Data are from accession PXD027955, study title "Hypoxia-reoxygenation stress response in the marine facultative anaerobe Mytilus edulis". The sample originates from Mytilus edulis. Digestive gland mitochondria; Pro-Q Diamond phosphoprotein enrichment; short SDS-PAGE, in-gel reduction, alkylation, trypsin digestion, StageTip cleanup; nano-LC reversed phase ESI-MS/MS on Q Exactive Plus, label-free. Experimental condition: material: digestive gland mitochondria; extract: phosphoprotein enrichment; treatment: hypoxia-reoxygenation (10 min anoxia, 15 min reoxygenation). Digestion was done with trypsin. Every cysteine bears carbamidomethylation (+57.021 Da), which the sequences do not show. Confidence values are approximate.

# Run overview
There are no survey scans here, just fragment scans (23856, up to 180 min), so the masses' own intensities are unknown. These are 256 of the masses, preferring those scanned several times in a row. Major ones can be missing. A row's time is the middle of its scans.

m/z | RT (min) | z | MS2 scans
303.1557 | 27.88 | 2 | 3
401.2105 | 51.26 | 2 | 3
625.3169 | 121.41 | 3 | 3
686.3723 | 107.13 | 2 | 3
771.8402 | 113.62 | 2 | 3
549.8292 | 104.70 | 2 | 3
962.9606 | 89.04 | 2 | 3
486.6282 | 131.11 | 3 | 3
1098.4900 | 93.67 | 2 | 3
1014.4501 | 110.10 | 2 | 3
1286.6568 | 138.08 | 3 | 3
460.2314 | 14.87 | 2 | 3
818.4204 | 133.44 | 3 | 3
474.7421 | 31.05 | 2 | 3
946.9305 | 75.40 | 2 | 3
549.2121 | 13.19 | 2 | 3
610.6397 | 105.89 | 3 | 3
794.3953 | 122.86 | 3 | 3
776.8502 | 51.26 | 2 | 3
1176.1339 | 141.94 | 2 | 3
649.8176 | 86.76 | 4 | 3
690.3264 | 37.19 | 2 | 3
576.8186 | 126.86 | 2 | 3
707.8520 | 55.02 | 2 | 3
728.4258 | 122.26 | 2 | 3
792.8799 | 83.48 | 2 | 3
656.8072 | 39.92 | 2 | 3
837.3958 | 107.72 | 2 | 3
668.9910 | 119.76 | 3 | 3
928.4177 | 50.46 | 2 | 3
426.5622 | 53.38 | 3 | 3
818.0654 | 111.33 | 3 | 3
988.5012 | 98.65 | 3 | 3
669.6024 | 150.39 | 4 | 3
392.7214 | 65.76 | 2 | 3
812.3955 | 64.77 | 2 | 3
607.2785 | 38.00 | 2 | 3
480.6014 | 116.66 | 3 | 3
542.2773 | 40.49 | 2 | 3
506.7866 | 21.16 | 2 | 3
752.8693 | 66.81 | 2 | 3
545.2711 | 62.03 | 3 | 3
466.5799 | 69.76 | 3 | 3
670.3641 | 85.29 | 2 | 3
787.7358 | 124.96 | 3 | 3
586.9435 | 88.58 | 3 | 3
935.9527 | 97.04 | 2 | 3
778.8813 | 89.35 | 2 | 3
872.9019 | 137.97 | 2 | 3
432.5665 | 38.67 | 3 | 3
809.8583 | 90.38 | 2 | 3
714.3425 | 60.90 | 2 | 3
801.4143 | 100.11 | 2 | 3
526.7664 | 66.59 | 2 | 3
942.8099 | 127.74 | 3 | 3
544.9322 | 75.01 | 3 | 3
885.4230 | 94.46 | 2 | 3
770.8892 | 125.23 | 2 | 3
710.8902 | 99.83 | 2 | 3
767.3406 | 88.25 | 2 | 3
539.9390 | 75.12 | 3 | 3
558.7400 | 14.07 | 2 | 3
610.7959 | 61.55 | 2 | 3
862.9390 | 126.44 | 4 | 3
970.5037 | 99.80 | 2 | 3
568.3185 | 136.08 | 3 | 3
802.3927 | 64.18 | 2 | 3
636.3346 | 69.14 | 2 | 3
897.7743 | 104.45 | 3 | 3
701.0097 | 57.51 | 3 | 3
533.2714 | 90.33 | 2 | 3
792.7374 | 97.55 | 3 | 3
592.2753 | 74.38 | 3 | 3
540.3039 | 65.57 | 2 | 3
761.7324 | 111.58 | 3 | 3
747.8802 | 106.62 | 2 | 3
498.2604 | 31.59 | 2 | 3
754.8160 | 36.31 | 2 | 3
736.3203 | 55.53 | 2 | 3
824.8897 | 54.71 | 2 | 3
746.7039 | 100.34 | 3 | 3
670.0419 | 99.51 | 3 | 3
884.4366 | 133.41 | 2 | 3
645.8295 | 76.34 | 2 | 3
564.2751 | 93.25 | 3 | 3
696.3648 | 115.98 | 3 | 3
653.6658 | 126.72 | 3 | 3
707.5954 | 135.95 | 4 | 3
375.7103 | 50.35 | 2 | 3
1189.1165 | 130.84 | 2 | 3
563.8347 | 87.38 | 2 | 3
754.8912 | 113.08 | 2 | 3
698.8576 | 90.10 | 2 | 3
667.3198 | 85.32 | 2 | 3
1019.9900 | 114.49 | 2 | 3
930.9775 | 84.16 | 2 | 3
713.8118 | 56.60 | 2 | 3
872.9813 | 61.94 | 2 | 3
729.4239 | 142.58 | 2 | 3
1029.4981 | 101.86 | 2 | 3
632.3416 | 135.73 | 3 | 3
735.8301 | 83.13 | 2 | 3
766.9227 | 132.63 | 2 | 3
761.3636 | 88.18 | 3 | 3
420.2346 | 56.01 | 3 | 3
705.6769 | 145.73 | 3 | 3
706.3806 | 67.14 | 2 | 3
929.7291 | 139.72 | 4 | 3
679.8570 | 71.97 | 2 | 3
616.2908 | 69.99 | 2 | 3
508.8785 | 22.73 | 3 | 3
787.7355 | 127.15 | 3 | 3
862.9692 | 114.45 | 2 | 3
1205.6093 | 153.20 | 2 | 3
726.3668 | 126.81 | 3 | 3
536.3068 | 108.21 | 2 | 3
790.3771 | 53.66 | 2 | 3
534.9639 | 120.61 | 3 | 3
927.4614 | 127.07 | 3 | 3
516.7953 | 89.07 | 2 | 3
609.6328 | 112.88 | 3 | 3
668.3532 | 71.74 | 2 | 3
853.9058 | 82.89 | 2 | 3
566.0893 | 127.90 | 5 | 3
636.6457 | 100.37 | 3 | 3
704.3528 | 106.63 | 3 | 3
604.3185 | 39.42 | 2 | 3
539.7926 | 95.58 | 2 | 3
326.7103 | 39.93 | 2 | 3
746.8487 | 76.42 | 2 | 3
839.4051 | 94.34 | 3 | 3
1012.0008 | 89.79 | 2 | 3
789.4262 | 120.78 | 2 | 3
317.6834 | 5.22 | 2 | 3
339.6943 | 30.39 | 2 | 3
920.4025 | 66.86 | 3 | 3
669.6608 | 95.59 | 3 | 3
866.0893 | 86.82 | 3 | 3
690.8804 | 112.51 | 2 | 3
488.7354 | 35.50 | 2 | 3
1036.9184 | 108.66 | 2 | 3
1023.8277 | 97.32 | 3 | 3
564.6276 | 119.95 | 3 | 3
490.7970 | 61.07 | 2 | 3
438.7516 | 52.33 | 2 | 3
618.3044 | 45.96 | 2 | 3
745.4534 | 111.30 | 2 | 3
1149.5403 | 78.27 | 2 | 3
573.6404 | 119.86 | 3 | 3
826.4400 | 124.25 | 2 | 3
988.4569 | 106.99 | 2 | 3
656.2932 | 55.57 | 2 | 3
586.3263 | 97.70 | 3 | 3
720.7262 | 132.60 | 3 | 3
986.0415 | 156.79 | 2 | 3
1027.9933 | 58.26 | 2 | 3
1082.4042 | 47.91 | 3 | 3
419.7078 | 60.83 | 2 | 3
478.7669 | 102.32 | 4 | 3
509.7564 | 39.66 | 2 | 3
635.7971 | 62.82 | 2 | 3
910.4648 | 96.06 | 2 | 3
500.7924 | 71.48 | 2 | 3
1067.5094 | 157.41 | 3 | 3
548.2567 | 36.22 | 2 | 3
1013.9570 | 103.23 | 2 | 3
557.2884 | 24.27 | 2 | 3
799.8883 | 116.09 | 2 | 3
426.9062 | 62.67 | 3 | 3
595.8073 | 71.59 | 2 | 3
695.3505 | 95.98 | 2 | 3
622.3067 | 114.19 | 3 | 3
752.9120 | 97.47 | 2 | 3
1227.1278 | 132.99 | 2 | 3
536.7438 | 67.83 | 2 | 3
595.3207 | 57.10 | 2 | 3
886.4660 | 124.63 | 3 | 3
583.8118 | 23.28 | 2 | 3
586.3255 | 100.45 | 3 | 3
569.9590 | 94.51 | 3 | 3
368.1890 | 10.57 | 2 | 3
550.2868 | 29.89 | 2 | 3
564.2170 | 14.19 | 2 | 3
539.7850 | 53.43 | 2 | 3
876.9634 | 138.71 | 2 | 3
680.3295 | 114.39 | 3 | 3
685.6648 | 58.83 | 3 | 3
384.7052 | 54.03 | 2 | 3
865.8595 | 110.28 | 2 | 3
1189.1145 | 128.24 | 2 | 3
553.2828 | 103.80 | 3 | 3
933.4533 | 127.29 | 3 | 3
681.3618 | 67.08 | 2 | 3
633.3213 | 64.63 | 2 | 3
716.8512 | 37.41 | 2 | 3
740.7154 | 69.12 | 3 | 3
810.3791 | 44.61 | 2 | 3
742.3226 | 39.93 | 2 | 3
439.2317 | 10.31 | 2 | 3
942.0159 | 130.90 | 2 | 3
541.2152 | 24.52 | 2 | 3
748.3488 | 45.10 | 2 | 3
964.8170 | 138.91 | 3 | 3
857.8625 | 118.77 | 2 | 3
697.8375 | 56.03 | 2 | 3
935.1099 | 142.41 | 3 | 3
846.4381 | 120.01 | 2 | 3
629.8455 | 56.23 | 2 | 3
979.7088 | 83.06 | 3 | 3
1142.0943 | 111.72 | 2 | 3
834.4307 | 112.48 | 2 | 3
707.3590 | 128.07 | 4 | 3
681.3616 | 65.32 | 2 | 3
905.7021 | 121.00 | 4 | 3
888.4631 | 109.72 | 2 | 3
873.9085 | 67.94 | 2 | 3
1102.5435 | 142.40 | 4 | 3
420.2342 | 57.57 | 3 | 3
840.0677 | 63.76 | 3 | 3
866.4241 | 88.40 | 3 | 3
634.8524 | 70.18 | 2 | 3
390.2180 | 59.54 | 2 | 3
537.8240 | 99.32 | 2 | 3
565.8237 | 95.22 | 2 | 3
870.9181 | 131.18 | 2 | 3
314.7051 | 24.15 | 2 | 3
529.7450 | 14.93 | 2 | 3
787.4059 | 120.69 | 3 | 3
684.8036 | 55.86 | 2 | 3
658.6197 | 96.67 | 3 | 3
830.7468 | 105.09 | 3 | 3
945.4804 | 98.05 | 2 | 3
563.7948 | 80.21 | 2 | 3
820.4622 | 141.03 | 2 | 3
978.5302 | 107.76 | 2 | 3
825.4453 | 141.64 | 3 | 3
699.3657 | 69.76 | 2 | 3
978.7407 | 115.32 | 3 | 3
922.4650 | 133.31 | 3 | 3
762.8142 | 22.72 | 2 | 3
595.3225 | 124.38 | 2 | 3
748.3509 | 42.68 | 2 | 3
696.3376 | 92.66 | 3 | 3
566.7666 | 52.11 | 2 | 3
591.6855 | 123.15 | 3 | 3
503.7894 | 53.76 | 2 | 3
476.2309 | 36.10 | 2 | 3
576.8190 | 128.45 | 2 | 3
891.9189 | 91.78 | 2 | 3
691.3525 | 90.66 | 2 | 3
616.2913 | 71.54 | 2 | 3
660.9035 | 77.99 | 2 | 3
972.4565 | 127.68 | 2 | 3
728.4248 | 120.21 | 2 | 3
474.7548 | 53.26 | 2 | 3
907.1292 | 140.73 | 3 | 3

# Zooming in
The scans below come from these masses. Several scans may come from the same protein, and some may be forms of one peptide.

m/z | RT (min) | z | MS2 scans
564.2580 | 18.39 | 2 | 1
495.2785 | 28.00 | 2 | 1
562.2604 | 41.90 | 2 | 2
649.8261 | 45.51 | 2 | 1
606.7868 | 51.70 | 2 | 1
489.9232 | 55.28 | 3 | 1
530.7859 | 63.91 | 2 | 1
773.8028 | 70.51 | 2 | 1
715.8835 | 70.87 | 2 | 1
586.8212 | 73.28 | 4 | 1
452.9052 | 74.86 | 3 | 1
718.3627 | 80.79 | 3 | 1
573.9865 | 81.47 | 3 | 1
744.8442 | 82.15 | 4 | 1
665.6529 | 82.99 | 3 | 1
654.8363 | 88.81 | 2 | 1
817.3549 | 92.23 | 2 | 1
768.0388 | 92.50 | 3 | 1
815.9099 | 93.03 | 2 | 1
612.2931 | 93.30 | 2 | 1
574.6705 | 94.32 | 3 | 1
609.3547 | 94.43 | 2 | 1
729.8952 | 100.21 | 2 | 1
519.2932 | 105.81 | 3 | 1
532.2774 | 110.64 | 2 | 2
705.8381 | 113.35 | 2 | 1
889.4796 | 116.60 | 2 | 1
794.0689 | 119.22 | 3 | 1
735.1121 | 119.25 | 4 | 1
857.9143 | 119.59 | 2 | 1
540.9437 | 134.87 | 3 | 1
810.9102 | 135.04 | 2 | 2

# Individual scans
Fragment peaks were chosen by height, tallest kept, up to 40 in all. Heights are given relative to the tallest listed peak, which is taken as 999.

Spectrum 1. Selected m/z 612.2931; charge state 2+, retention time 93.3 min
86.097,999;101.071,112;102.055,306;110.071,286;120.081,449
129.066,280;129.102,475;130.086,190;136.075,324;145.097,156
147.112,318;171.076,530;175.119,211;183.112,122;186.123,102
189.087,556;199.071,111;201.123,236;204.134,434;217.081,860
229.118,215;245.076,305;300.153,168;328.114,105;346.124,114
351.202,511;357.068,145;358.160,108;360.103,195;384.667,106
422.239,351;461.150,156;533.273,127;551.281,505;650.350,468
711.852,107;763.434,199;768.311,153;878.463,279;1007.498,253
Best hit: TDEDLVEAFGK
Match probability: 0.99
Not ruled out: -
Source protein: Reverse transcriptase domain-containing protein (MEDL_39493, A0A8S3SXN3)
Peak assignments: 86.10 (L/I immonium), 102.06 (E immonium), 120.08 (F immonium), 129.10 (y1-H2O+), 130.09 (y1-NH3+), 147.11 (y1+), 186.12 (y2-H2O+), 189.09 (a2+), 199.07 (b2-H2O+), 201.12 (int(DL-CO)), 204.13 (y2+), 217.08 (b2+), 229.12 (int(DL)), 245.08 (int(DE)), 300.15 (int(VEA)), 328.11 (b3-H2O+), 346.12 (b3+), 351.20 (y3+), 358.16 (int(EDL)), 360.10 (int(DED)), 422.24 (y4+), 461.15 (b4+), 533.27 (y5-H2O+), 551.28 (y5+), 650.35 (y6+), 763.43 (y7+), 878.46 (y8+), 1007.50 (y9+)

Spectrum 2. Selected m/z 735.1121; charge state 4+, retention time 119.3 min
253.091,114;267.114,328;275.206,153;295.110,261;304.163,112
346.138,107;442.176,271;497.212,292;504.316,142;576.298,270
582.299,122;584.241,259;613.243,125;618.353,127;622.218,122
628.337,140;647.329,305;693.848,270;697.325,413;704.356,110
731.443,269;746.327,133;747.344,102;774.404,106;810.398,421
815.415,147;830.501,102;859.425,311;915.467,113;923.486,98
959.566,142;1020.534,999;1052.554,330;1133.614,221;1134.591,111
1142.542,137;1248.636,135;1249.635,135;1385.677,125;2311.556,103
Best hit: M[Oxidation]FFNGPNGNIISPFHDIPLYADADKK
Match probability: 0.99
Not ruled out: -
Source protein: Inorganic pyrophosphatase (MEDL_43869, A0A8S3TC42)
Peak assignments: 253.09 (int(HD)), 267.11 (a2+), 275.21 (y2+), 295.11 (b2+), 442.18 (b3+), 497.21 (int(PFHD)), 576.30 (y5+), 613.24 (b5+), 647.33 (y6+), 810.40 (y7+), 815.42 (y14++), 915.47 (y16++), 923.49 (y8+), 1020.53 (y9+), 1133.61 (y10+), 1248.64 (y11+), 1249.64 (y11+ isotope)

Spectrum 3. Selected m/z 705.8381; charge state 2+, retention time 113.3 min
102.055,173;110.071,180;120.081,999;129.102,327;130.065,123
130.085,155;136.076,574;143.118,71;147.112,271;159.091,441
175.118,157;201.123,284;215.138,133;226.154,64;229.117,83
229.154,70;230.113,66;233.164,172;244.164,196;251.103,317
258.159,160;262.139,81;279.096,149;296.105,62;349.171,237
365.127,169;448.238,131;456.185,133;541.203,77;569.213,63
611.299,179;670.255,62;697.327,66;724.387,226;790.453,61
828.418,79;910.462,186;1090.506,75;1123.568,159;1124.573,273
Best hit: QEGWWLYVSDK
Match probability: 0.99
Not ruled out: -
Source protein: SEC63 (MEDL_59990, A0A8S3V030)
Peak assignments: 102.06 (E immonium), 129.10 (y1-H2O+), 130.09 (y1-NH3+), 136.08 (Y immonium), 147.11 (y1+), 159.09 (W immonium), 230.11 (a2+), 262.14 (y2+), 349.17 (y3+), 448.24 (y4+), 611.30 (y5+), 670.26 (b5-NH3+), 697.33 (precursor-NH3++), 724.39 (y6+), 910.46 (y7+)

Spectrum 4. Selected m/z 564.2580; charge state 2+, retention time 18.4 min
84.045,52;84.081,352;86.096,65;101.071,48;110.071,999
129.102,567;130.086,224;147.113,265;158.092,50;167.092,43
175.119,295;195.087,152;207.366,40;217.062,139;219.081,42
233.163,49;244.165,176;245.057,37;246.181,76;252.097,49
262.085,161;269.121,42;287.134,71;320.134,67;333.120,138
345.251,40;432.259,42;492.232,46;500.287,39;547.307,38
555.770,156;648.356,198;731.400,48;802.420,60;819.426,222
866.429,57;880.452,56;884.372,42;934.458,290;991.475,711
Best hit: M[Oxidation]NAM[Oxidation]TSDVVK
Match probability: 0.99
Not ruled out: -
Source protein: SCP2 (MEDL_30996, A0A8S3SGH8)
Peak assignments: 84.08 (K-NH3 immonium), 129.10 (y1-H2O+), 130.09 (y1-NH3+), 147.11 (y1+), 245.06 (b2-NH3+), 246.18 (y2+), 262.09 (b2+), 333.12 (b3+), 345.25 (y3+), 547.31 (y5+), 648.36 (y6+), 866.43 (y8+)

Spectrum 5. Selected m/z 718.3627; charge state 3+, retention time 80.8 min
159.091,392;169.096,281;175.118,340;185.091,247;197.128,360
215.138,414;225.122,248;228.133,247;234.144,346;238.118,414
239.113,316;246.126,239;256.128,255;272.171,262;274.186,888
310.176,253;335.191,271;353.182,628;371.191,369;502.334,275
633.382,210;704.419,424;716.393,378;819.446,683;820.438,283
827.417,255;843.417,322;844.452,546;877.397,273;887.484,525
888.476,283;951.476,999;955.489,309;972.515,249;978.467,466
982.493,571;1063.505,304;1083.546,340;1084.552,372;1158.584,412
Best hit: APSIVQSEEGATYDAMLNKK isolated at M+1
Match probability: 0.90
Not ruled out: -
Source protein: 10-formyltetrahydrofolate dehydrogenase (MEDL_29283, A0A8S3S4L6)
Peak assignments: 169.10 (b2+), 228.13 (a3+), 238.12 (b3-H2O+), 256.13 (b3+), 502.33 (y4+), 633.38 (y5+), 704.42 (y6+), 819.45 (y7+), 982.49 (y8+), 1083.55 (y9+), 1084.55 (y9+ isotope)

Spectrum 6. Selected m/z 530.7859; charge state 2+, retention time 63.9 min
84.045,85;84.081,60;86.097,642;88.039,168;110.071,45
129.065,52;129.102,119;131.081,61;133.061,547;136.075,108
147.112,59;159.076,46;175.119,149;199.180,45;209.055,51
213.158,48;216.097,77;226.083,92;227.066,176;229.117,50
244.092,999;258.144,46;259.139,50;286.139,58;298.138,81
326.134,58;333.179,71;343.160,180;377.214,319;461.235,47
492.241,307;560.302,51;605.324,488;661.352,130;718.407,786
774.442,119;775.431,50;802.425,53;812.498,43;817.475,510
Best hit: DQVLLDTTR
Match probability: 0.99
Not ruled out: -
Source protein: SEC63 (MEDL_59990, A0A8S3V030)
Peak assignments: 84.05 (Q-NH3 immonium), 86.10 (L/I immonium), 88.04 (a1+), 175.12 (y1+), 213.16 (int(VL)), 216.10 (a2+), 226.08 (b2-H2O+), 227.07 (b2-NH3+), 229.12 (int(LD)), 244.09 (b2+), 259.14 (y2-NH3+), 326.13 (b3-NH3+), 343.16 (b3+), 377.21 (y3+), 492.24 (y4+), 605.32 (y5+), 718.41 (y6+), 817.48 (y7+)

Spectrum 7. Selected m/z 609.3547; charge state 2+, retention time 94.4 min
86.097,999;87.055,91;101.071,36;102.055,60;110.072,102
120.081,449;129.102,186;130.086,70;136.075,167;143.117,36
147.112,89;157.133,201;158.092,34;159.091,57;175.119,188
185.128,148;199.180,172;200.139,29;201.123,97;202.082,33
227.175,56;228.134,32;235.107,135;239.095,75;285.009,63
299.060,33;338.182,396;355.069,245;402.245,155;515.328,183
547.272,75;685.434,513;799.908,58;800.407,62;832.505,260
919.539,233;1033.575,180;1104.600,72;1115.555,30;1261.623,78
Best hit: LANSFGLLGVAR
Match probability: 0.99
Not ruled out: -
Source protein: SLC16A14 (MEDL_10389, A0A8S3QJI9)
Peak assignments: 86.10 (L/I immonium), 87.06 (N immonium), 120.08 (F immonium), 157.13 (a2+), 158.09 (y1-NH3+), 175.12 (y1+), 185.13 (b2+), 199.18 (int(LL-CO)), 202.08 (int(NS)), 227.18 (int(LL)), 228.13 (int(GVA)), 235.11 (int(SF)), 402.25 (y4+), 515.33 (y5+), 685.43 (y7+), 832.51 (y8+), 919.54 (y9+), 1033.58 (y10+)

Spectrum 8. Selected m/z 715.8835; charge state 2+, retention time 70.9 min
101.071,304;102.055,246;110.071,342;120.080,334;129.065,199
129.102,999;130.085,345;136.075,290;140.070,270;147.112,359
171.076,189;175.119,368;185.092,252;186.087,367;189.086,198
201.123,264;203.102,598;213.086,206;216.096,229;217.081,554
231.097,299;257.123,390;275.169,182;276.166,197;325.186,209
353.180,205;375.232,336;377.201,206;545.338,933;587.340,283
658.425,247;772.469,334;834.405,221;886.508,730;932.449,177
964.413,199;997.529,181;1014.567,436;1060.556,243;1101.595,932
Best hit: TDISQNNIGIVTR
Match probability: 0.99
Not ruled out: -
Source protein: CDY (MEDL_60188, A0A8S3URK5)
Peak assignments: 101.07 (Q immonium), 175.12 (y1+), 189.09 (a2+), 217.08 (b2+), 276.17 (y2+), 375.23 (y3+), 545.34 (y5+), 658.43 (y6+), 772.47 (y7+), 886.51 (y8+), 997.53 (y9-NH3+), 1014.57 (y9+), 1101.60 (y10+)

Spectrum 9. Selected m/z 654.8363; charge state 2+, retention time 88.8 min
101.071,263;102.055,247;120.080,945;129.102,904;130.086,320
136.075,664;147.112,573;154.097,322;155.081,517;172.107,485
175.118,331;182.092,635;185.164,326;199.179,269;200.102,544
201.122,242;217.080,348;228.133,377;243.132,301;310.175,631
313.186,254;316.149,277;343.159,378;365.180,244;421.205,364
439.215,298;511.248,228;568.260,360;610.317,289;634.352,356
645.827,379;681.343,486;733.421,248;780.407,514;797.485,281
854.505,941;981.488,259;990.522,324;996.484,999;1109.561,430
Best hit: QAISEVLEEYK
Match probability: 0.99
Not ruled out: -
Source protein: 10-formyltetrahydrofolate dehydrogenase (MEDL_29283, A0A8S3S4L6)
Peak assignments: 101.07 (a1+), 102.06 (E immonium), 129.10 (y1-H2O+), 130.09 (y1-NH3+), 136.08 (Y immonium), 147.11 (y1+), 172.11 (a2+), 182.09 (b2-H2O+), 200.10 (b2+), 201.12 (int(IS)), 217.08 (int(SE)), 243.13 (int(LE)), 310.18 (y2+), 313.19 (b3+), 316.15 (int(SEV)), 421.21 (y3-H2O+), 439.22 (y3+), 511.25 (b5-H2O+), 568.26 (y4+), 610.32 (b6-H2O+), 645.83 (precursor-H2O++), 681.34 (y5+), 780.41 (y6+), 981.49 (b9-H2O+), 996.48 (y8+), 1109.56 (y9+)

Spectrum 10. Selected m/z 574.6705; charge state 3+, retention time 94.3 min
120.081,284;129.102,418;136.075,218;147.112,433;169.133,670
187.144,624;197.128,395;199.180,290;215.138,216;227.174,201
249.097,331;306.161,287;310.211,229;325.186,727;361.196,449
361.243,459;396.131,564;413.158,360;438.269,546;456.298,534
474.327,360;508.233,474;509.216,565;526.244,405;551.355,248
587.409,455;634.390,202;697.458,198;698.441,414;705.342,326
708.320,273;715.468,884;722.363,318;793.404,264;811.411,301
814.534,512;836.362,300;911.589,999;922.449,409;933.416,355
Best hit: QHM[Oxidation]LITAPVQILTLK
Match probability: 0.99
Not ruled out: -
Source protein: SEC63 (MEDL_59990, A0A8S3V030)
Peak assignments: 129.10 (y1-H2O+), 147.11 (y1+), 169.13 (int(PV-CO)), 187.14 (int(IT-CO)), 197.13 (int(PV)), 199.18 (int(LI-CO)), 215.14 (int(IT)), 227.17 (int(LI)), 249.10 (b2-NH3+), 325.19 (int(PVQ)), 361.24 (y3+), 396.13 (b3-NH3+), 413.16 (b3+), 438.27 (int(PVQI)), 456.30 (y8++), 474.33 (y4+), 508.23 (b4-H2O+), 509.22 (b4-NH3+), 526.24 (b4+), 551.36 (int(PVQIL)), 587.41 (y5+), 697.46 (y6-H2O+), 698.44 (y6-NH3+), 715.47 (y6+), 722.36 (b6-H2O+), 793.40 (b7-H2O+), 811.41 (b7+), 814.53 (y7+), 911.59 (y8+)

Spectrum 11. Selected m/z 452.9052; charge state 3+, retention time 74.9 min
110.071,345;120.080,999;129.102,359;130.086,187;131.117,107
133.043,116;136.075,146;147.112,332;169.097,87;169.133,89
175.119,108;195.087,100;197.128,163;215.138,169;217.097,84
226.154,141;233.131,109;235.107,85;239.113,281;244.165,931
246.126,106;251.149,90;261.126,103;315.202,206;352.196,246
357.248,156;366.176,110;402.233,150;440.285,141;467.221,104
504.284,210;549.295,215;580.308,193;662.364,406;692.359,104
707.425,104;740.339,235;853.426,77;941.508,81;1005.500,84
Best hit: LTHLDCLM[Oxidation]LPK
Match probability: 0.99
Not ruled out: -
Source protein: CLIC2 (MEDL_40750, A0A8S3T1F6)
Peak assignments: 110.07 (H immonium), 129.10 (y1-H2O+), 130.09 (y1-NH3+), 133.04 (C(cam) immonium), 147.11 (y1+), 197.13 (b2-H2O+), 215.14 (b2+), 226.15 (y2-H2O+), 233.13 (int(LM[Oxidation]-CO)), 239.11 (int(TH)), 244.17 (y2+), 251.15 (int(HL)), 261.13 (int(LM[Oxidation])), 352.20 (b3+), 357.25 (y3+), 366.18 (int(HLD)), 440.29 (y4-CH4SO+), 467.22 (int(THLD)), 504.28 (y4+), 580.31 (b5+), 740.34 (b6+), 853.43 (b7+), 941.51 (y8-CH4SO+), 1005.50 (y8+)

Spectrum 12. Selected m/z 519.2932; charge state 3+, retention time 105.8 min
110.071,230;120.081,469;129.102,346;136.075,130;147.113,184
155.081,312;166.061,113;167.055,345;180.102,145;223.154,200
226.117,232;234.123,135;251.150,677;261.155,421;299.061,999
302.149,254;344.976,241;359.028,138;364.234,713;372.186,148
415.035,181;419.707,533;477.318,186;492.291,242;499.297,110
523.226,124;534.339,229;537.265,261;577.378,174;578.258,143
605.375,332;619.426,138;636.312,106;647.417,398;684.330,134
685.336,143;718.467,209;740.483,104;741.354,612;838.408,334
Best hit: LHILLGAPGFFENK
Match probability: 0.98
Not ruled out: -
Source protein: Integrin alpha second immunoglobulin-like domain-containing protein (MEDL_62711, A0A8S3UYC4)
Peak assignments: 110.07 (H immonium), 120.08 (F immonium), 129.10 (y1-H2O+), 147.11 (y1+), 155.08 (int(PG)), 223.15 (a2+), 226.12 (int(GAP)), 251.15 (b2+), 261.16 (y2+), 302.15 (int(PGF)), 364.23 (b3+), 372.19 (y3-H2O+), 419.71 (y7++), 477.32 (b4+), 537.27 (y4+), 578.26 (int(PGFFE)), 619.43 (a6+), 647.42 (b6+), 684.33 (y5+), 741.35 (y6+), 838.41 (y7+)

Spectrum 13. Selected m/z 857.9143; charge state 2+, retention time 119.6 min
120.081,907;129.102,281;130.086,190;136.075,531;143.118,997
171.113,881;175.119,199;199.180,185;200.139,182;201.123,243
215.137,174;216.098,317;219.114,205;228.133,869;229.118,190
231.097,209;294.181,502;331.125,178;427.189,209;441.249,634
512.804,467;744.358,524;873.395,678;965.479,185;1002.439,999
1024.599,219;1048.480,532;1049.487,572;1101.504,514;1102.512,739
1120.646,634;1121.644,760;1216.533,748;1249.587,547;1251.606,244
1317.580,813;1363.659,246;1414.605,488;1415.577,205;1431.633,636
Best hit: GILNTDVEESTDFFK
Match probability: 0.99
Not ruled out: -
Source protein: 10-formyltetrahydrofolate dehydrogenase (MEDL_29283, A0A8S3S4L6)
Peak assignments: 120.08 (F immonium), 129.10 (y1-H2O+), 130.09 (y1-NH3+), 143.12 (a2+), 171.11 (b2+), 200.14 (int(LN-CO)), 201.12 (int(VE-CO)), 216.10 (int(NT)), 228.13 (int(LN)), 229.12 (int(VE)), 294.18 (y2+), 331.13 (int(NTD)), 441.25 (y3+), 744.36 (y6+), 873.40 (y7+), 1002.44 (y8+), 1101.50 (y9+), 1216.53 (y10+), 1317.58 (y11+), 1414.61 (y12-NH3+), 1431.63 (y12+)

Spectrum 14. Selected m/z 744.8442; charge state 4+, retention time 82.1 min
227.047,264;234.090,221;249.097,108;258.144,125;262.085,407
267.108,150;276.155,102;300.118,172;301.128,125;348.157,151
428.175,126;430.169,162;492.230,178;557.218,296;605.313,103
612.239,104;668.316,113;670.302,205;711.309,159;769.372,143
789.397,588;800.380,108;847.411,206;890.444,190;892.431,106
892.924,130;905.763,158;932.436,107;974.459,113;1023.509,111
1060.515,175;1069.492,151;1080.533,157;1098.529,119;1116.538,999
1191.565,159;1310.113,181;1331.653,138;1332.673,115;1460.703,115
Best hit: TCPSDQEIVYHWESKPETPSLSEEK
Match probability: 0.90
Not ruled out: -
Source protein: CLIC2 (MEDL_40750, A0A8S3T1F6)
Peak assignments: 234.09 (a2+), 258.14 (y2-H2O+), 262.09 (b2+), 276.16 (y2+), 300.12 (int(PSD)), 301.13 (int(YH)), 428.18 (int(PSDQ)), 492.23 (y4+), 557.22 (int(PSDQE)), 605.31 (y5+), 670.30 (int(PSDQEI)), 789.40 (y7+), 890.44 (y8+), 892.43 (y15++), 905.76 (y23+++), 1098.53 (y10-H2O+), 1116.54 (y10+), 1460.70 (y13+)

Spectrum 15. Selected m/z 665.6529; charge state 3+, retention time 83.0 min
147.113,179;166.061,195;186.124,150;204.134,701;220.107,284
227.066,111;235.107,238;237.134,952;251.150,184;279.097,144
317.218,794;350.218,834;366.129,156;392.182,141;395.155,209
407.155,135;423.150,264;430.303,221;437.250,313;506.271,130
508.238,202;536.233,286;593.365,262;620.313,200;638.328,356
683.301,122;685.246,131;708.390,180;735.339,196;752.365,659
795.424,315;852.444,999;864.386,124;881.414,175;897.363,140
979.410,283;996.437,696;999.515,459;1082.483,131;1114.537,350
Best hit: VHLSSNNEDFGSDYIIGK
Match probability: 0.99
Not ruled out: -
Source protein: Integrin alpha second immunoglobulin-like domain-containing protein (MEDL_62711, A0A8S3UYC4)
Peak assignments: 147.11 (y1+), 186.12 (y2-H2O+), 204.13 (y2+), 237.13 (b2+), 251.15 (int(HL)), 279.10 (int(DY)), 317.22 (y3+), 350.22 (b3+), 366.13 (int(SDY)), 392.18 (int(DYI)), 407.16 (int(DFGS)), 423.15 (int(GSDY)), 430.30 (y4+), 437.25 (b4+), 506.27 (b5-H2O+), 593.37 (y5+), 620.31 (b6-H2O+), 638.33 (b6+), 708.39 (y6+), 735.34 (b7-NH3+), 752.37 (b7+), 795.42 (y7+), 852.44 (y8+), 864.39 (b8-NH3+), 881.41 (b8+), 979.41 (b9-NH3+), 996.44 (b9+), 999.52 (y9+), 1114.54 (y10+)

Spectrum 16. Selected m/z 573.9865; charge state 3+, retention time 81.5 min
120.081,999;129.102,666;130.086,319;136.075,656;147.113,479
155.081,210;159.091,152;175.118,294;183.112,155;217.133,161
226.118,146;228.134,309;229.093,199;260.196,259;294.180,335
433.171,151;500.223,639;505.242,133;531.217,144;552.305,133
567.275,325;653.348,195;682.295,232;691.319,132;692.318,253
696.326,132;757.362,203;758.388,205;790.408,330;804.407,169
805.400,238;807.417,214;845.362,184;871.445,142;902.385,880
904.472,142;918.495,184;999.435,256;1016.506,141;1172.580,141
Best hit: KNNVLTFIHTYEIK
Match probability: 0.90
Not ruled out: -
Source protein: Integrin alpha second immunoglobulin-like domain-containing protein (MEDL_62711, A0A8S3UYC4)
Peak assignments: 120.08 (F immonium), 129.10 (y1-H2O+), 130.09 (y1-NH3+), 136.08 (Y immonium), 147.11 (y1+), 226.12 (b2-NH3+), 260.20 (y2+), 531.22 (int(HTYE)), 552.31 (y4+), 653.35 (y5+), 790.41 (y6+)

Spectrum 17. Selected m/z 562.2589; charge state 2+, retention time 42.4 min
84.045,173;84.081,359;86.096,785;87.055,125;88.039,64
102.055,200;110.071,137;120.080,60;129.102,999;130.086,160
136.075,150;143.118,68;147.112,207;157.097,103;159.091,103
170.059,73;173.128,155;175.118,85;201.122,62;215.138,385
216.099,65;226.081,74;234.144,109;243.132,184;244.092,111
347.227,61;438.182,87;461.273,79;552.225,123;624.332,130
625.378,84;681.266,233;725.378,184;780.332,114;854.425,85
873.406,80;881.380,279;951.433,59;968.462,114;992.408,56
Best hit: LETVENCMK
Match probability: 0.99
Not ruled out: -
Source protein: SEC63 (MEDL_59990, A0A8S3V030)
Peak assignments: 84.05 (E-H2O immonium), 84.08 (K-NH3 immonium), 86.10 (L/I immonium), 87.06 (N immonium), 102.06 (E immonium), 129.10 (y1-H2O+), 130.09 (y1-NH3+), 147.11 (y1+), 215.14 (a2+), 243.13 (b2+), 438.18 (y3+), 552.23 (y4+), 681.27 (y5+), 780.33 (y6+), 881.38 (y7+), 992.41 (y8-H2O+)

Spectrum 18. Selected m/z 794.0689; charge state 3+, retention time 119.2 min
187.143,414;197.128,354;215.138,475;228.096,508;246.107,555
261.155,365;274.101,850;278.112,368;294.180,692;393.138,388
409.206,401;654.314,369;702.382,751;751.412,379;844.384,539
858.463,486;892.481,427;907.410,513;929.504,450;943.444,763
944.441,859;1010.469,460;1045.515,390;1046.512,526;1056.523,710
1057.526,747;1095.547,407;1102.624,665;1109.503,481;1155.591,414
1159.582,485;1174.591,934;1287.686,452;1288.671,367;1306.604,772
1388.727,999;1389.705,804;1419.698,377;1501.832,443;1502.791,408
Best hit: SGELN[Deamidated]YDVITINMARPPVDFK
Match probability: 0.50
Not ruled out: SGELNYDVITINMARPPVDFK isolated at M+1, 0.40
Source protein: CLIC2 (MEDL_40750, A0A8S3T1F6)
Peak assignments under the best match: 246.11 (a3+), 274.10 (b3+), 294.18 (y2+), 409.21 (y3+), 702.38 (y6+), 751.41 (y13++), 858.46 (y15++), 929.50 (y8+), 1045.52 (y18-NH3++), 1174.59 (y10+), 1287.69 (y11+), 1388.73 (y12+), 1501.83 (y13+)

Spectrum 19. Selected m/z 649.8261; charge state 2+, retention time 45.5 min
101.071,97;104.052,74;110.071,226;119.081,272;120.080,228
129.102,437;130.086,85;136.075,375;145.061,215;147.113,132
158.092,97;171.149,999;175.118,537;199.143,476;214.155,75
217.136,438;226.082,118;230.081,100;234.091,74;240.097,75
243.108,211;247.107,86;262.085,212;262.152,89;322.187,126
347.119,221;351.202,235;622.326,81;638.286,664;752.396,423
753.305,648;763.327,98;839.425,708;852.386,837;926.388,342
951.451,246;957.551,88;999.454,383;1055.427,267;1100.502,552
Best hit: VVTCSTGGSVGFK
Match probability: 0.99
Not ruled out: -
Source protein: RP-S11 (MEDL_50301, A0A8S3TXN7)
Peak assignments: 120.08 (F immonium), 129.10 (y1-H2O+), 130.09 (y1-NH3+), 147.11 (y1+), 171.15 (a2+), 199.14 (b2+), 351.20 (y3+), 752.40 (y8+), 839.43 (y9+), 999.45 (y10+), 1100.50 (y11+)

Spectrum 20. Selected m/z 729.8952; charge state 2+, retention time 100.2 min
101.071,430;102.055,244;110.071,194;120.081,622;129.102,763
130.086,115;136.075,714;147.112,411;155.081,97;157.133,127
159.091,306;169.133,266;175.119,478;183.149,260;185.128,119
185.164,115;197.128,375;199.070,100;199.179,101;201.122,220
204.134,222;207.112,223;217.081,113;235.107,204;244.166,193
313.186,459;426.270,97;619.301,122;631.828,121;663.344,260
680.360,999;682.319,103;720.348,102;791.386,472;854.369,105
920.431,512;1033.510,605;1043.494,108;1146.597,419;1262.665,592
Best hit: ALQILEATESIDR
Match probability: 0.99
Not ruled out: -
Source protein: Rho family-interacting cell polarization regulator 1 (MEDL_67238, A0A8S3VF79)
Peak assignments: 101.07 (Q immonium), 102.06 (E immonium), 157.13 (a2+), 175.12 (y1+), 185.13 (b2+), 313.19 (b3+), 426.27 (b4+), 619.30 (y5+), 720.35 (y6+), 791.39 (y7+), 920.43 (y8+), 1033.51 (y9+), 1146.60 (y10+)

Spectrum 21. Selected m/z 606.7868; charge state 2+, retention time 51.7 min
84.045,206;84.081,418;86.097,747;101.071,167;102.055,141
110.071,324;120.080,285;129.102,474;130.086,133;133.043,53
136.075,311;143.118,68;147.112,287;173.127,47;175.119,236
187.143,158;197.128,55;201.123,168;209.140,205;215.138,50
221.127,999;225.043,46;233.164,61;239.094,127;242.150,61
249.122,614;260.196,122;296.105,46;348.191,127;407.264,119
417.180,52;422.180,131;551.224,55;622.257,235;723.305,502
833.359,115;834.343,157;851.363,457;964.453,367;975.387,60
Best hit: TFIQTAECSR
Match probability: 0.99
Not ruled out: -
Source protein: Conserved oligomeric Golgi complex subunit 8 (MEDL_22691, A0A8S3RPK9)
Peak assignments: 84.05 (E-H2O immonium), 86.10 (L/I immonium), 101.07 (Q immonium), 102.06 (E immonium), 120.08 (F immonium), 133.04 (C(cam) immonium), 175.12 (y1+), 221.13 (a2+), 242.15 (int(IQ)), 249.12 (b2+), 417.18 (y7-H2O++), 422.18 (y3+), 551.22 (y4+), 622.26 (y5+), 723.31 (y6+), 833.36 (y7-H2O+), 834.34 (y7-NH3+), 851.36 (y7+), 964.45 (y8+)

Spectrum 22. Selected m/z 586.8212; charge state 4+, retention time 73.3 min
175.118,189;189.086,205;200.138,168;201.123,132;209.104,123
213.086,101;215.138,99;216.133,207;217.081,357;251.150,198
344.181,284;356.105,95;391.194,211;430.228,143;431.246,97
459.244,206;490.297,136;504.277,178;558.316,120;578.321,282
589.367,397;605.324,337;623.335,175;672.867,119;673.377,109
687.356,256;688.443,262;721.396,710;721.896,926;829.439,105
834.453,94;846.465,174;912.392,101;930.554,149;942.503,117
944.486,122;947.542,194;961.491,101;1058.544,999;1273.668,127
Best hit: LHAHVELTGISKPDQLTISER
Match probability: 0.99
Not ruled out: -
Source protein: Integrin alpha second immunoglobulin-like domain-containing protein (MEDL_62711, A0A8S3UYC4)
Peak assignments: 175.12 (y1+), 251.15 (b2+), 344.18 (b6++), 391.19 (y3+), 459.24 (b4+), 504.28 (y4+), 558.32 (b5+), 605.32 (y5+), 687.36 (b6+), 829.44 (y7-NH3+), 846.47 (y7+), 961.49 (y8+), 1058.54 (y9+), 1273.67 (y11+)

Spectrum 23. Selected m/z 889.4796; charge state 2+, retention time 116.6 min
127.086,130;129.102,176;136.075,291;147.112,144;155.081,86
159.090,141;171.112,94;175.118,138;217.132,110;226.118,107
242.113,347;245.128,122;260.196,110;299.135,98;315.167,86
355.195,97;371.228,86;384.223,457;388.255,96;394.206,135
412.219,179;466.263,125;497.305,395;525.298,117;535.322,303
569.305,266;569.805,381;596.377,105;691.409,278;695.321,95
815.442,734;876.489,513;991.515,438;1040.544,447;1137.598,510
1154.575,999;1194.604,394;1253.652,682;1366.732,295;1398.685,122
Best hit: GPSGLLVYDGQGVFQIK
Match probability: 0.99
Not ruled out: -
Source protein: NADH-cytochrome b5 reductase (MEDL_24810, A0A8S3RX71)
Peak assignments: 127.09 (a2+), 129.10 (y1-H2O+), 136.08 (Y immonium), 147.11 (y1+), 155.08 (b2+), 171.11 (int(GL)), 242.11 (b3+), 260.20 (y2+), 299.14 (b4+), 355.20 (int(PSGL)), 371.23 (y3-NH3+), 384.22 (a5+), 388.26 (y3+), 394.21 (b5-H2O+), 412.22 (b5+), 497.31 (a6+), 525.30 (b6+), 535.32 (y4+), 691.41 (y6+), 876.49 (y8+), 991.52 (y9+), 1154.58 (y10+), 1253.65 (y11+), 1366.73 (y12+)

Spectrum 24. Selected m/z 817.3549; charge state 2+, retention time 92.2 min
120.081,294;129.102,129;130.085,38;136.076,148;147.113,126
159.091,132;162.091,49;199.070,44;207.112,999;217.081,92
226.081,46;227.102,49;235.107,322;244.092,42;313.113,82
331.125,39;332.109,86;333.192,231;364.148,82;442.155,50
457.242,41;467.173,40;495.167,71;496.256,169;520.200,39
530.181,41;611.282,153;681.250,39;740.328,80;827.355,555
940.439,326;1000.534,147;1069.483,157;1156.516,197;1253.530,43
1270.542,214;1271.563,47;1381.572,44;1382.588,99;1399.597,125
Best hit: SFENSEISEDYWK
Match probability: 0.99
Not ruled out: -
Source protein: Reverse transcriptase domain-containing protein (MEDL_39493, A0A8S3SXN3)
Peak assignments: 120.08 (F immonium), 129.10 (y1-H2O+), 130.09 (y1-NH3+), 136.08 (Y immonium), 147.11 (y1+), 159.09 (W immonium), 199.07 (int(SE-H2O)), 207.11 (a2+), 217.08 (int(SE)), 226.08 (int(EN-H2O)), 235.11 (b2+), 244.09 (int(EN)), 313.11 (int(ENS-H2O)), 331.13 (int(ENS)), 332.11 (int(SED)), 333.19 (y2+), 364.15 (b3+), 496.26 (y3+), 611.28 (y4+), 740.33 (y5+), 827.36 (y6+), 940.44 (y7+), 1069.48 (y8+), 1156.52 (y9+), 1253.53 (y10-NH3+), 1399.60 (y11+)

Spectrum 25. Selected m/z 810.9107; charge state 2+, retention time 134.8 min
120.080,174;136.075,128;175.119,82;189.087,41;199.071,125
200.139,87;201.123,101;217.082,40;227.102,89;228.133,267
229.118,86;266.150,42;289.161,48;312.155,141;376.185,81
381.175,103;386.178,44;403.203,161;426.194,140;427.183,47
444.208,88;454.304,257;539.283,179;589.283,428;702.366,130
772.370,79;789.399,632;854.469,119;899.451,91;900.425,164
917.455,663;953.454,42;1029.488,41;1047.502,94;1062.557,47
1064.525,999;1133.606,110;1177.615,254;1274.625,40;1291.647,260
Best hit: ESLNLFQSIWNNR
Match probability: 0.99
Not ruled out: -
Source protein: Guanine nucleotide-binding protein G(s) subunit alpha (MEDL_2858, A0A8S3PU17)
Peak assignments: 120.08 (F immonium), 175.12 (y1+), 189.09 (a2+), 199.07 (b2-H2O+), 200.14 (int(LN-CO)), 201.12 (int(SL)), 217.08 (b2+), 228.13 (int(LN)), 289.16 (y2+), 312.16 (b3-H2O+), 386.18 (y3-NH3+), 403.20 (y3+), 426.19 (b4-H2O+), 427.18 (b4-NH3+), 444.21 (b4+), 539.28 (b5-H2O+), 589.28 (y4+), 702.37 (y5+), 772.37 (y6-NH3+), 789.40 (y6+), 899.45 (y7-H2O+), 900.43 (y7-NH3+), 917.46 (y7+), 1047.50 (y8-NH3+), 1064.53 (y8+), 1177.62 (y9+), 1274.63 (y10-NH3+), 1291.65 (y10+)

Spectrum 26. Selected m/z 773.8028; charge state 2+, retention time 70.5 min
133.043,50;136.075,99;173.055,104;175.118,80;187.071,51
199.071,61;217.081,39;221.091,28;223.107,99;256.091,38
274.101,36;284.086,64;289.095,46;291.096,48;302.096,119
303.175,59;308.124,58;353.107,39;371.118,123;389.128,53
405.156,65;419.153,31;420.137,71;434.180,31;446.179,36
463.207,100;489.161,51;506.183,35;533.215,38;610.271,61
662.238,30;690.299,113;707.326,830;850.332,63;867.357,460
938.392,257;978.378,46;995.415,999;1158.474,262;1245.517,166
Best hit: DGESYGACPFCQR
Match probability: 0.99
Not ruled out: -
Source protein: CLIC2 (MEDL_40750, A0A8S3T1F6)
Peak assignments: 133.04 (C(cam) immonium), 136.08 (Y immonium), 173.06 (b2+), 175.12 (y1+), 187.07 (int(GE)), 199.07 (int(ES-H2O)), 217.08 (int(ES)), 221.09 (int(YG)), 274.10 (a3+), 284.09 (b3-H2O+), 289.10 (int(CQ)), 302.10 (b3+), 303.18 (y2+), 308.12 (int(SYG)), 371.12 (b4-H2O+), 389.13 (b4+), 405.16 (int(CPF)), 434.18 (y6++), 446.18 (y3-NH3+), 463.21 (y3+), 533.22 (int(PFCQ)), 610.27 (y4+), 662.24 (b7-H2O+), 690.30 (y5-NH3+), 707.33 (y5+), 850.33 (y6-NH3+), 867.36 (y6+), 938.39 (y7+), 978.38 (y8-NH3+), 995.42 (y8+), 1158.47 (y9+), 1245.52 (y10+)

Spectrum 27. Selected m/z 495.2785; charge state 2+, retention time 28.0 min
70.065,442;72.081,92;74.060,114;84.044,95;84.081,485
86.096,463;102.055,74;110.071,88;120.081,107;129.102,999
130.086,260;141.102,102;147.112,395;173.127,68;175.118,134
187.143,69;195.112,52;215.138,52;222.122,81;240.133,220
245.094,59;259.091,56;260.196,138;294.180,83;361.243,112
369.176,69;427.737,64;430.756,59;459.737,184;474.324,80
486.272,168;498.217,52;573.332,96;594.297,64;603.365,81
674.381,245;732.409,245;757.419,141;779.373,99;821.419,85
Best hit: EKEEITLK
Match probability: 0.99
Not ruled out: -
Source protein: SEC63 (MEDL_59990, A0A8S3V030)
Peak assignments: 74.06 (T immonium), 84.04 (E-H2O immonium), 84.08 (K-NH3 immonium), 86.10 (L/I immonium), 102.06 (a1+), 129.10 (y1-H2O+), 130.09 (y1-NH3+), 147.11 (y1+), 240.13 (b2-H2O+), 260.20 (y2+), 361.24 (y3+), 369.18 (b3-H2O+), 430.76 (y7++), 474.32 (y4+), 486.27 (precursor-H2O++), 498.22 (b4-H2O+), 603.37 (y5+), 732.41 (y6+)

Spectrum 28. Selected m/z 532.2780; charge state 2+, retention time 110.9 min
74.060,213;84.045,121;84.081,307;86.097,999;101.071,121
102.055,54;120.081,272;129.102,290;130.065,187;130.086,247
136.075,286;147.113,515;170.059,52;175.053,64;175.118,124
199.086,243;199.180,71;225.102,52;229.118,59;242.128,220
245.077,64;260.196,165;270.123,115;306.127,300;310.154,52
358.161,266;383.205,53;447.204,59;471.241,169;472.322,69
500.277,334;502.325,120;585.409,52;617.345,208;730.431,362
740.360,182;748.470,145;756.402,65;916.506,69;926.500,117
Best hit: M[Oxidation]WIDELIK
Match probability: 0.99
Not ruled out: -
Source protein: Reverse transcriptase domain-containing protein (MEDL_39493, A0A8S3SXN3)
Peak assignments: 84.05 (E-H2O immonium), 84.08 (K-NH3 immonium), 86.10 (L/I immonium), 102.06 (E immonium), 129.10 (y1-H2O+), 130.09 (y1-NH3+), 147.11 (y1+), 229.12 (int(ID)), 245.08 (int(DE)), 260.20 (y2+), 270.12 (b2-CH4SO+), 306.13 (a2+), 358.16 (int(IDE)), 383.21 (b3-CH4SO+), 447.20 (b3+), 471.24 (int(IDEL)), 500.28 (precursor-CH4SO++), 502.33 (y4+), 617.35 (y5+), 730.43 (y6+), 740.36 (b6-CH4SO+), 916.51 (y7+)

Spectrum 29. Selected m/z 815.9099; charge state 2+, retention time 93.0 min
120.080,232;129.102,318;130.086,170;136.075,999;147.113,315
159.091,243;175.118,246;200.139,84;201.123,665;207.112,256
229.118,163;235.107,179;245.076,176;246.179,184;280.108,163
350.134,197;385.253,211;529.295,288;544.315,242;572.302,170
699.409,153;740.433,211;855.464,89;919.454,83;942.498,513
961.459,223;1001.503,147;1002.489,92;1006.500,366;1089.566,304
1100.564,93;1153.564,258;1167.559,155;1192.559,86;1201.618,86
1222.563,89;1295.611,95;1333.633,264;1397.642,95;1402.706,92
Best hit: DISNTVDKWYYVK
Match probability: 0.99
Not ruled out: -
Source protein: Inorganic pyrophosphatase (MEDL_43869, A0A8S3TC42)
Peak assignments: 129.10 (y1-H2O+), 130.09 (y1-NH3+), 136.08 (Y immonium), 147.11 (y1+), 159.09 (W immonium), 201.12 (a2+), 229.12 (b2+), 246.18 (y2+), 572.30 (y4+), 1001.50 (y7+), 1100.56 (y8+), 1201.62 (y9+), 1222.56 (b10+), 1402.71 (y11+)

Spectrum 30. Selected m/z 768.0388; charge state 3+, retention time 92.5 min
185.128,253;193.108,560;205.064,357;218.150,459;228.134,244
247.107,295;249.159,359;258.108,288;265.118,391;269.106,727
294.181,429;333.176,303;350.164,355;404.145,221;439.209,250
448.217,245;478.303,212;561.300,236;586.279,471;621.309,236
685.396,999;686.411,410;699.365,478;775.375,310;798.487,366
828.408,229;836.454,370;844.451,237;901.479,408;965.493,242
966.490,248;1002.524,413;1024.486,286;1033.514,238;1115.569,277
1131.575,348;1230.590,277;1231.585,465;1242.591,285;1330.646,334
Best hit: HMVAFIEQEANEKAEEIDAK
Match probability: 0.90
Not ruled out: -
Source protein: ATPeV1E (MEDL_6893, A0A8S3Q8I9)
Peak assignments: 218.15 (y2+), 269.11 (b2+), 333.18 (y3+), 350.16 (b3-H2O+), 439.21 (b4+), 586.28 (b5+), 699.37 (b6+), 775.38 (y7+), 828.41 (b7+)
Likely interfering peptide: YLQETGPSVLWDK, 2+, precursor 768.39. Ions: 448.22 (y3+), 561.30 (y4+), 844.45 (y7+), 901.48 (y8+), 1002.52 (y9+)

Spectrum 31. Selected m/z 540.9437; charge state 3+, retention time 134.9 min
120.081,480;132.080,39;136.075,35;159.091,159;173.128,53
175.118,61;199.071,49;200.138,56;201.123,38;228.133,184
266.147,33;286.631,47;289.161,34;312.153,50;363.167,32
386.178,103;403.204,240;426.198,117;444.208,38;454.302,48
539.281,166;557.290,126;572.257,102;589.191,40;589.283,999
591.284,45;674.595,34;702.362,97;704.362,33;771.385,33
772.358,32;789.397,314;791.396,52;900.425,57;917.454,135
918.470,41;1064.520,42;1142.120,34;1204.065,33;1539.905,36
Same neutral mass as scan 25, in a different charge state and at about the same time. Shared peaks include scan 25's y1+, y2+, y3+, y4+, y5+, y6+, y7+ and y8+.
Best hit: ESLNLFQSIWNNR
Match probability: 0.99
Not ruled out: -
Source protein: Guanine nucleotide-binding protein G(s) subunit alpha (MEDL_2858, A0A8S3PU17)
Peak assignments: 120.08 (F immonium), 159.09 (W immonium), 173.13 (int(SL-CO)), 175.12 (y1+), 199.07 (b2-H2O+), 200.14 (int(LN-CO)), 201.12 (int(SL)), 228.13 (int(LN)), 286.63 (y4-NH3++), 289.16 (y2+), 312.15 (b3-H2O+), 363.17 (int(FQS)), 386.18 (y3-NH3+), 403.20 (y3+), 426.20 (b4-H2O+), 444.21 (b4+), 539.28 (b5-H2O+), 557.29 (b5+), 572.26 (y4-NH3+), 589.28 (y4+), 702.36 (y5+), 704.36 (b6+), 771.39 (y6-H2O+), 789.40 (y6+), 900.43 (y7-NH3+), 917.45 (y7+), 1064.52 (y8+)

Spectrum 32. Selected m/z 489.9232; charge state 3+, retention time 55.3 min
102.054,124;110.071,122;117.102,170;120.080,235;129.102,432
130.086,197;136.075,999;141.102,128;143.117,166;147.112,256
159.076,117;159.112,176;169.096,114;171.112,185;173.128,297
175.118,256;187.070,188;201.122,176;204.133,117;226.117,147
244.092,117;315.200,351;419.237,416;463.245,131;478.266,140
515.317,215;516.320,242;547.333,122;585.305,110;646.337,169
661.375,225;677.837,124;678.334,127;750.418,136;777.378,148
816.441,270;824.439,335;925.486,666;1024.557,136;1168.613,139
Best hit: IGEGSVTYNKPFR
Match probability: 0.99
Not ruled out: -
Source protein: SLC16A14 (MEDL_10389, A0A8S3QJI9)
Peak assignments: 102.05 (E immonium), 120.08 (F immonium), 136.08 (Y immonium), 143.12 (a2+), 159.08 (int(GE-CO)), 171.11 (b2+), 173.13 (int(VT-CO)), 175.12 (y1+), 187.07 (int(GE)), 201.12 (int(VT)), 244.09 (int(GEG)), 419.24 (y3+), 463.25 (y7++), 547.33 (y4+), 661.38 (y5+), 677.84 (y12++), 678.33 (y12++ isotope), 824.44 (y6+), 925.49 (y7+), 1024.56 (y8+), 1168.61 (y10+)

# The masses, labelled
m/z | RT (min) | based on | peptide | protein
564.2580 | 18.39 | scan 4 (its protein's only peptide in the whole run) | M[Oxidation]NAM[Oxidation]TSDVVK | SCP2 (A0A8S3SGH8) (rests on one peptide)
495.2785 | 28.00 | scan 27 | EKEEITLK | SEC63 (A0A8S3V030)
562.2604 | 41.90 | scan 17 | LETVENCMK | SEC63 (A0A8S3V030)
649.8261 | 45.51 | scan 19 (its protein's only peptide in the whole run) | VVTCSTGGSVGFK | RP-S11 (A0A8S3TXN7) (rests on one peptide)
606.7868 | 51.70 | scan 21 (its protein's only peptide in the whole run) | TFIQTAECSR | Conserved oligomeric Golgi complex subunit 8 (A0A8S3RPK9) (rests on one peptide)
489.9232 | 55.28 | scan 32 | IGEGSVTYNKPFR | SLC16A14 (A0A8S3QJI9)
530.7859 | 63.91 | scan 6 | DQVLLDTTR | SEC63 (A0A8S3V030)
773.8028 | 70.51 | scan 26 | DGESYGACPFCQR | CLIC2 (A0A8S3T1F6)
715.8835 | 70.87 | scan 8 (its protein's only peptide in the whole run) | TDISQNNIGIVTR | CDY (A0A8S3URK5) (rests on one peptide)
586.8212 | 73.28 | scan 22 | LHAHVELTGISKPDQLTISER | Integrin alpha second immunoglobulin-like domain-containing protein (A0A8S3UYC4)
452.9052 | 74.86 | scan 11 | LTHLDCLM[Oxidation]LPK | CLIC2 (A0A8S3T1F6)
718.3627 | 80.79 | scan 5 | APSIVQSEEGATYDAMLNKK isolated at M+1 | 10-formyltetrahydrofolate dehydrogenase (A0A8S3S4L6)
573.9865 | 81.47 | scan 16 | KNNVLTFIHTYEIK | Integrin alpha second immunoglobulin-like domain-containing protein (A0A8S3UYC4)
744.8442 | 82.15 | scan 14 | TCPSDQEIVYHWESKPETPSLSEEK | CLIC2 (A0A8S3T1F6)
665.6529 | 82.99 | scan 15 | VHLSSNNEDFGSDYIIGK | Integrin alpha second immunoglobulin-like domain-containing protein (A0A8S3UYC4)
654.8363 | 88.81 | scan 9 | QAISEVLEEYK | 10-formyltetrahydrofolate dehydrogenase (A0A8S3S4L6)
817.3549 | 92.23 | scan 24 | SFENSEISEDYWK | Reverse transcriptase domain-containing protein (A0A8S3SXN3)
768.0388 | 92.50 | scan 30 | HMVAFIEQEANEKAEEIDAK | ATPeV1E (A0A8S3Q8I9)
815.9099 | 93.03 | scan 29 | DISNTVDKWYYVK | Inorganic pyrophosphatase (A0A8S3TC42)
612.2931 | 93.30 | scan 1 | TDEDLVEAFGK | Reverse transcriptase domain-containing protein (A0A8S3SXN3)
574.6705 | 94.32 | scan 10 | QHM[Oxidation]LITAPVQILTLK | SEC63 (A0A8S3V030)
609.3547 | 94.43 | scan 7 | LANSFGLLGVAR | SLC16A14 (A0A8S3QJI9)
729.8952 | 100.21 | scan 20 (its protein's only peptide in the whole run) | ALQILEATESIDR | Rho family-interacting cell polarization regulator 1 (A0A8S3VF79) (rests on one peptide)
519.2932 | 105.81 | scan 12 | LHILLGAPGFFENK | Integrin alpha second immunoglobulin-like domain-containing protein (A0A8S3UYC4)
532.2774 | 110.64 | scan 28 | M[Oxidation]WIDELIK | Reverse transcriptase domain-containing protein (A0A8S3SXN3)
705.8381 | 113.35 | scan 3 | QEGWWLYVSDK | SEC63 (A0A8S3V030)
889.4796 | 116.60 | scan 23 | GPSGLLVYDGQGVFQIK | NADH-cytochrome b5 reductase (A0A8S3RX71)
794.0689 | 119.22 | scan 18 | SGELN[Deamidated]YDVITINMARPPVDFK (modification uncertain) | CLIC2 (A0A8S3T1F6)
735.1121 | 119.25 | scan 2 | M[Oxidation]FFNGPNGNIISPFHDIPLYADADKK | Inorganic pyrophosphatase (A0A8S3TC42)
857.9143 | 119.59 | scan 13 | GILNTDVEESTDFFK | 10-formyltetrahydrofolate dehydrogenase (A0A8S3S4L6)
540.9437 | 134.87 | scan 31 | ESLNLFQSIWNNR | Guanine nucleotide-binding protein G(s) subunit alpha (A0A8S3PU17)
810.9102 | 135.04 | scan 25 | ESLNLFQSIWNNR | Guanine nucleotide-binding protein G(s) subunit alpha (A0A8S3PU17)

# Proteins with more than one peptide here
- Scans 1, 24 and 28: 3 peptides of Reverse transcriptase domain-containing protein (MEDL_39493, A0A8S3SXN3). These scans cover residues 194-206, 236-246 and 273-280 of its 508 residues.
- Scans 2 and 29: 2 peptides of Inorganic pyrophosphatase (MEDL_43869, A0A8S3TC42). These scans cover residues 34-59 and 291-303 of its 304 residues.
- Scans 3, 6, 10, 17 and 27: 5 peptides of SEC63 (MEDL_59990, A0A8S3V030). These scans cover residues 222-230, 368-376, 659-669 and 671-693 of its 765 residues.
- Scans 5, 9 and 13: 3 peptides of 10-formyltetrahydrofolate dehydrogenase (MEDL_29283, A0A8S3S4L6). These scans cover residues 84-94, 208-227 and 354-368 of its 835 residues.
- Scans 7 and 32: 2 peptides of SLC16A14 (MEDL_10389, A0A8S3QJI9). These scans cover residues 270-282 and 455-466 of its 528 residues.
- Scans 11, 14, 18 and 26: 4 peptides of CLIC2 (MEDL_40750, A0A8S3T1F6). These scans cover residues 22-34, 43-63, 154-164 and 203-227 of its 249 residues.
- Scans 12, 15, 16 and 22: 4 peptides of Integrin alpha second immunoglobulin-like domain-containing protein (MEDL_62711, A0A8S3UYC4). These scans cover residues 763-776, 1112-1129 and 1352-1386 of its 2659 residues.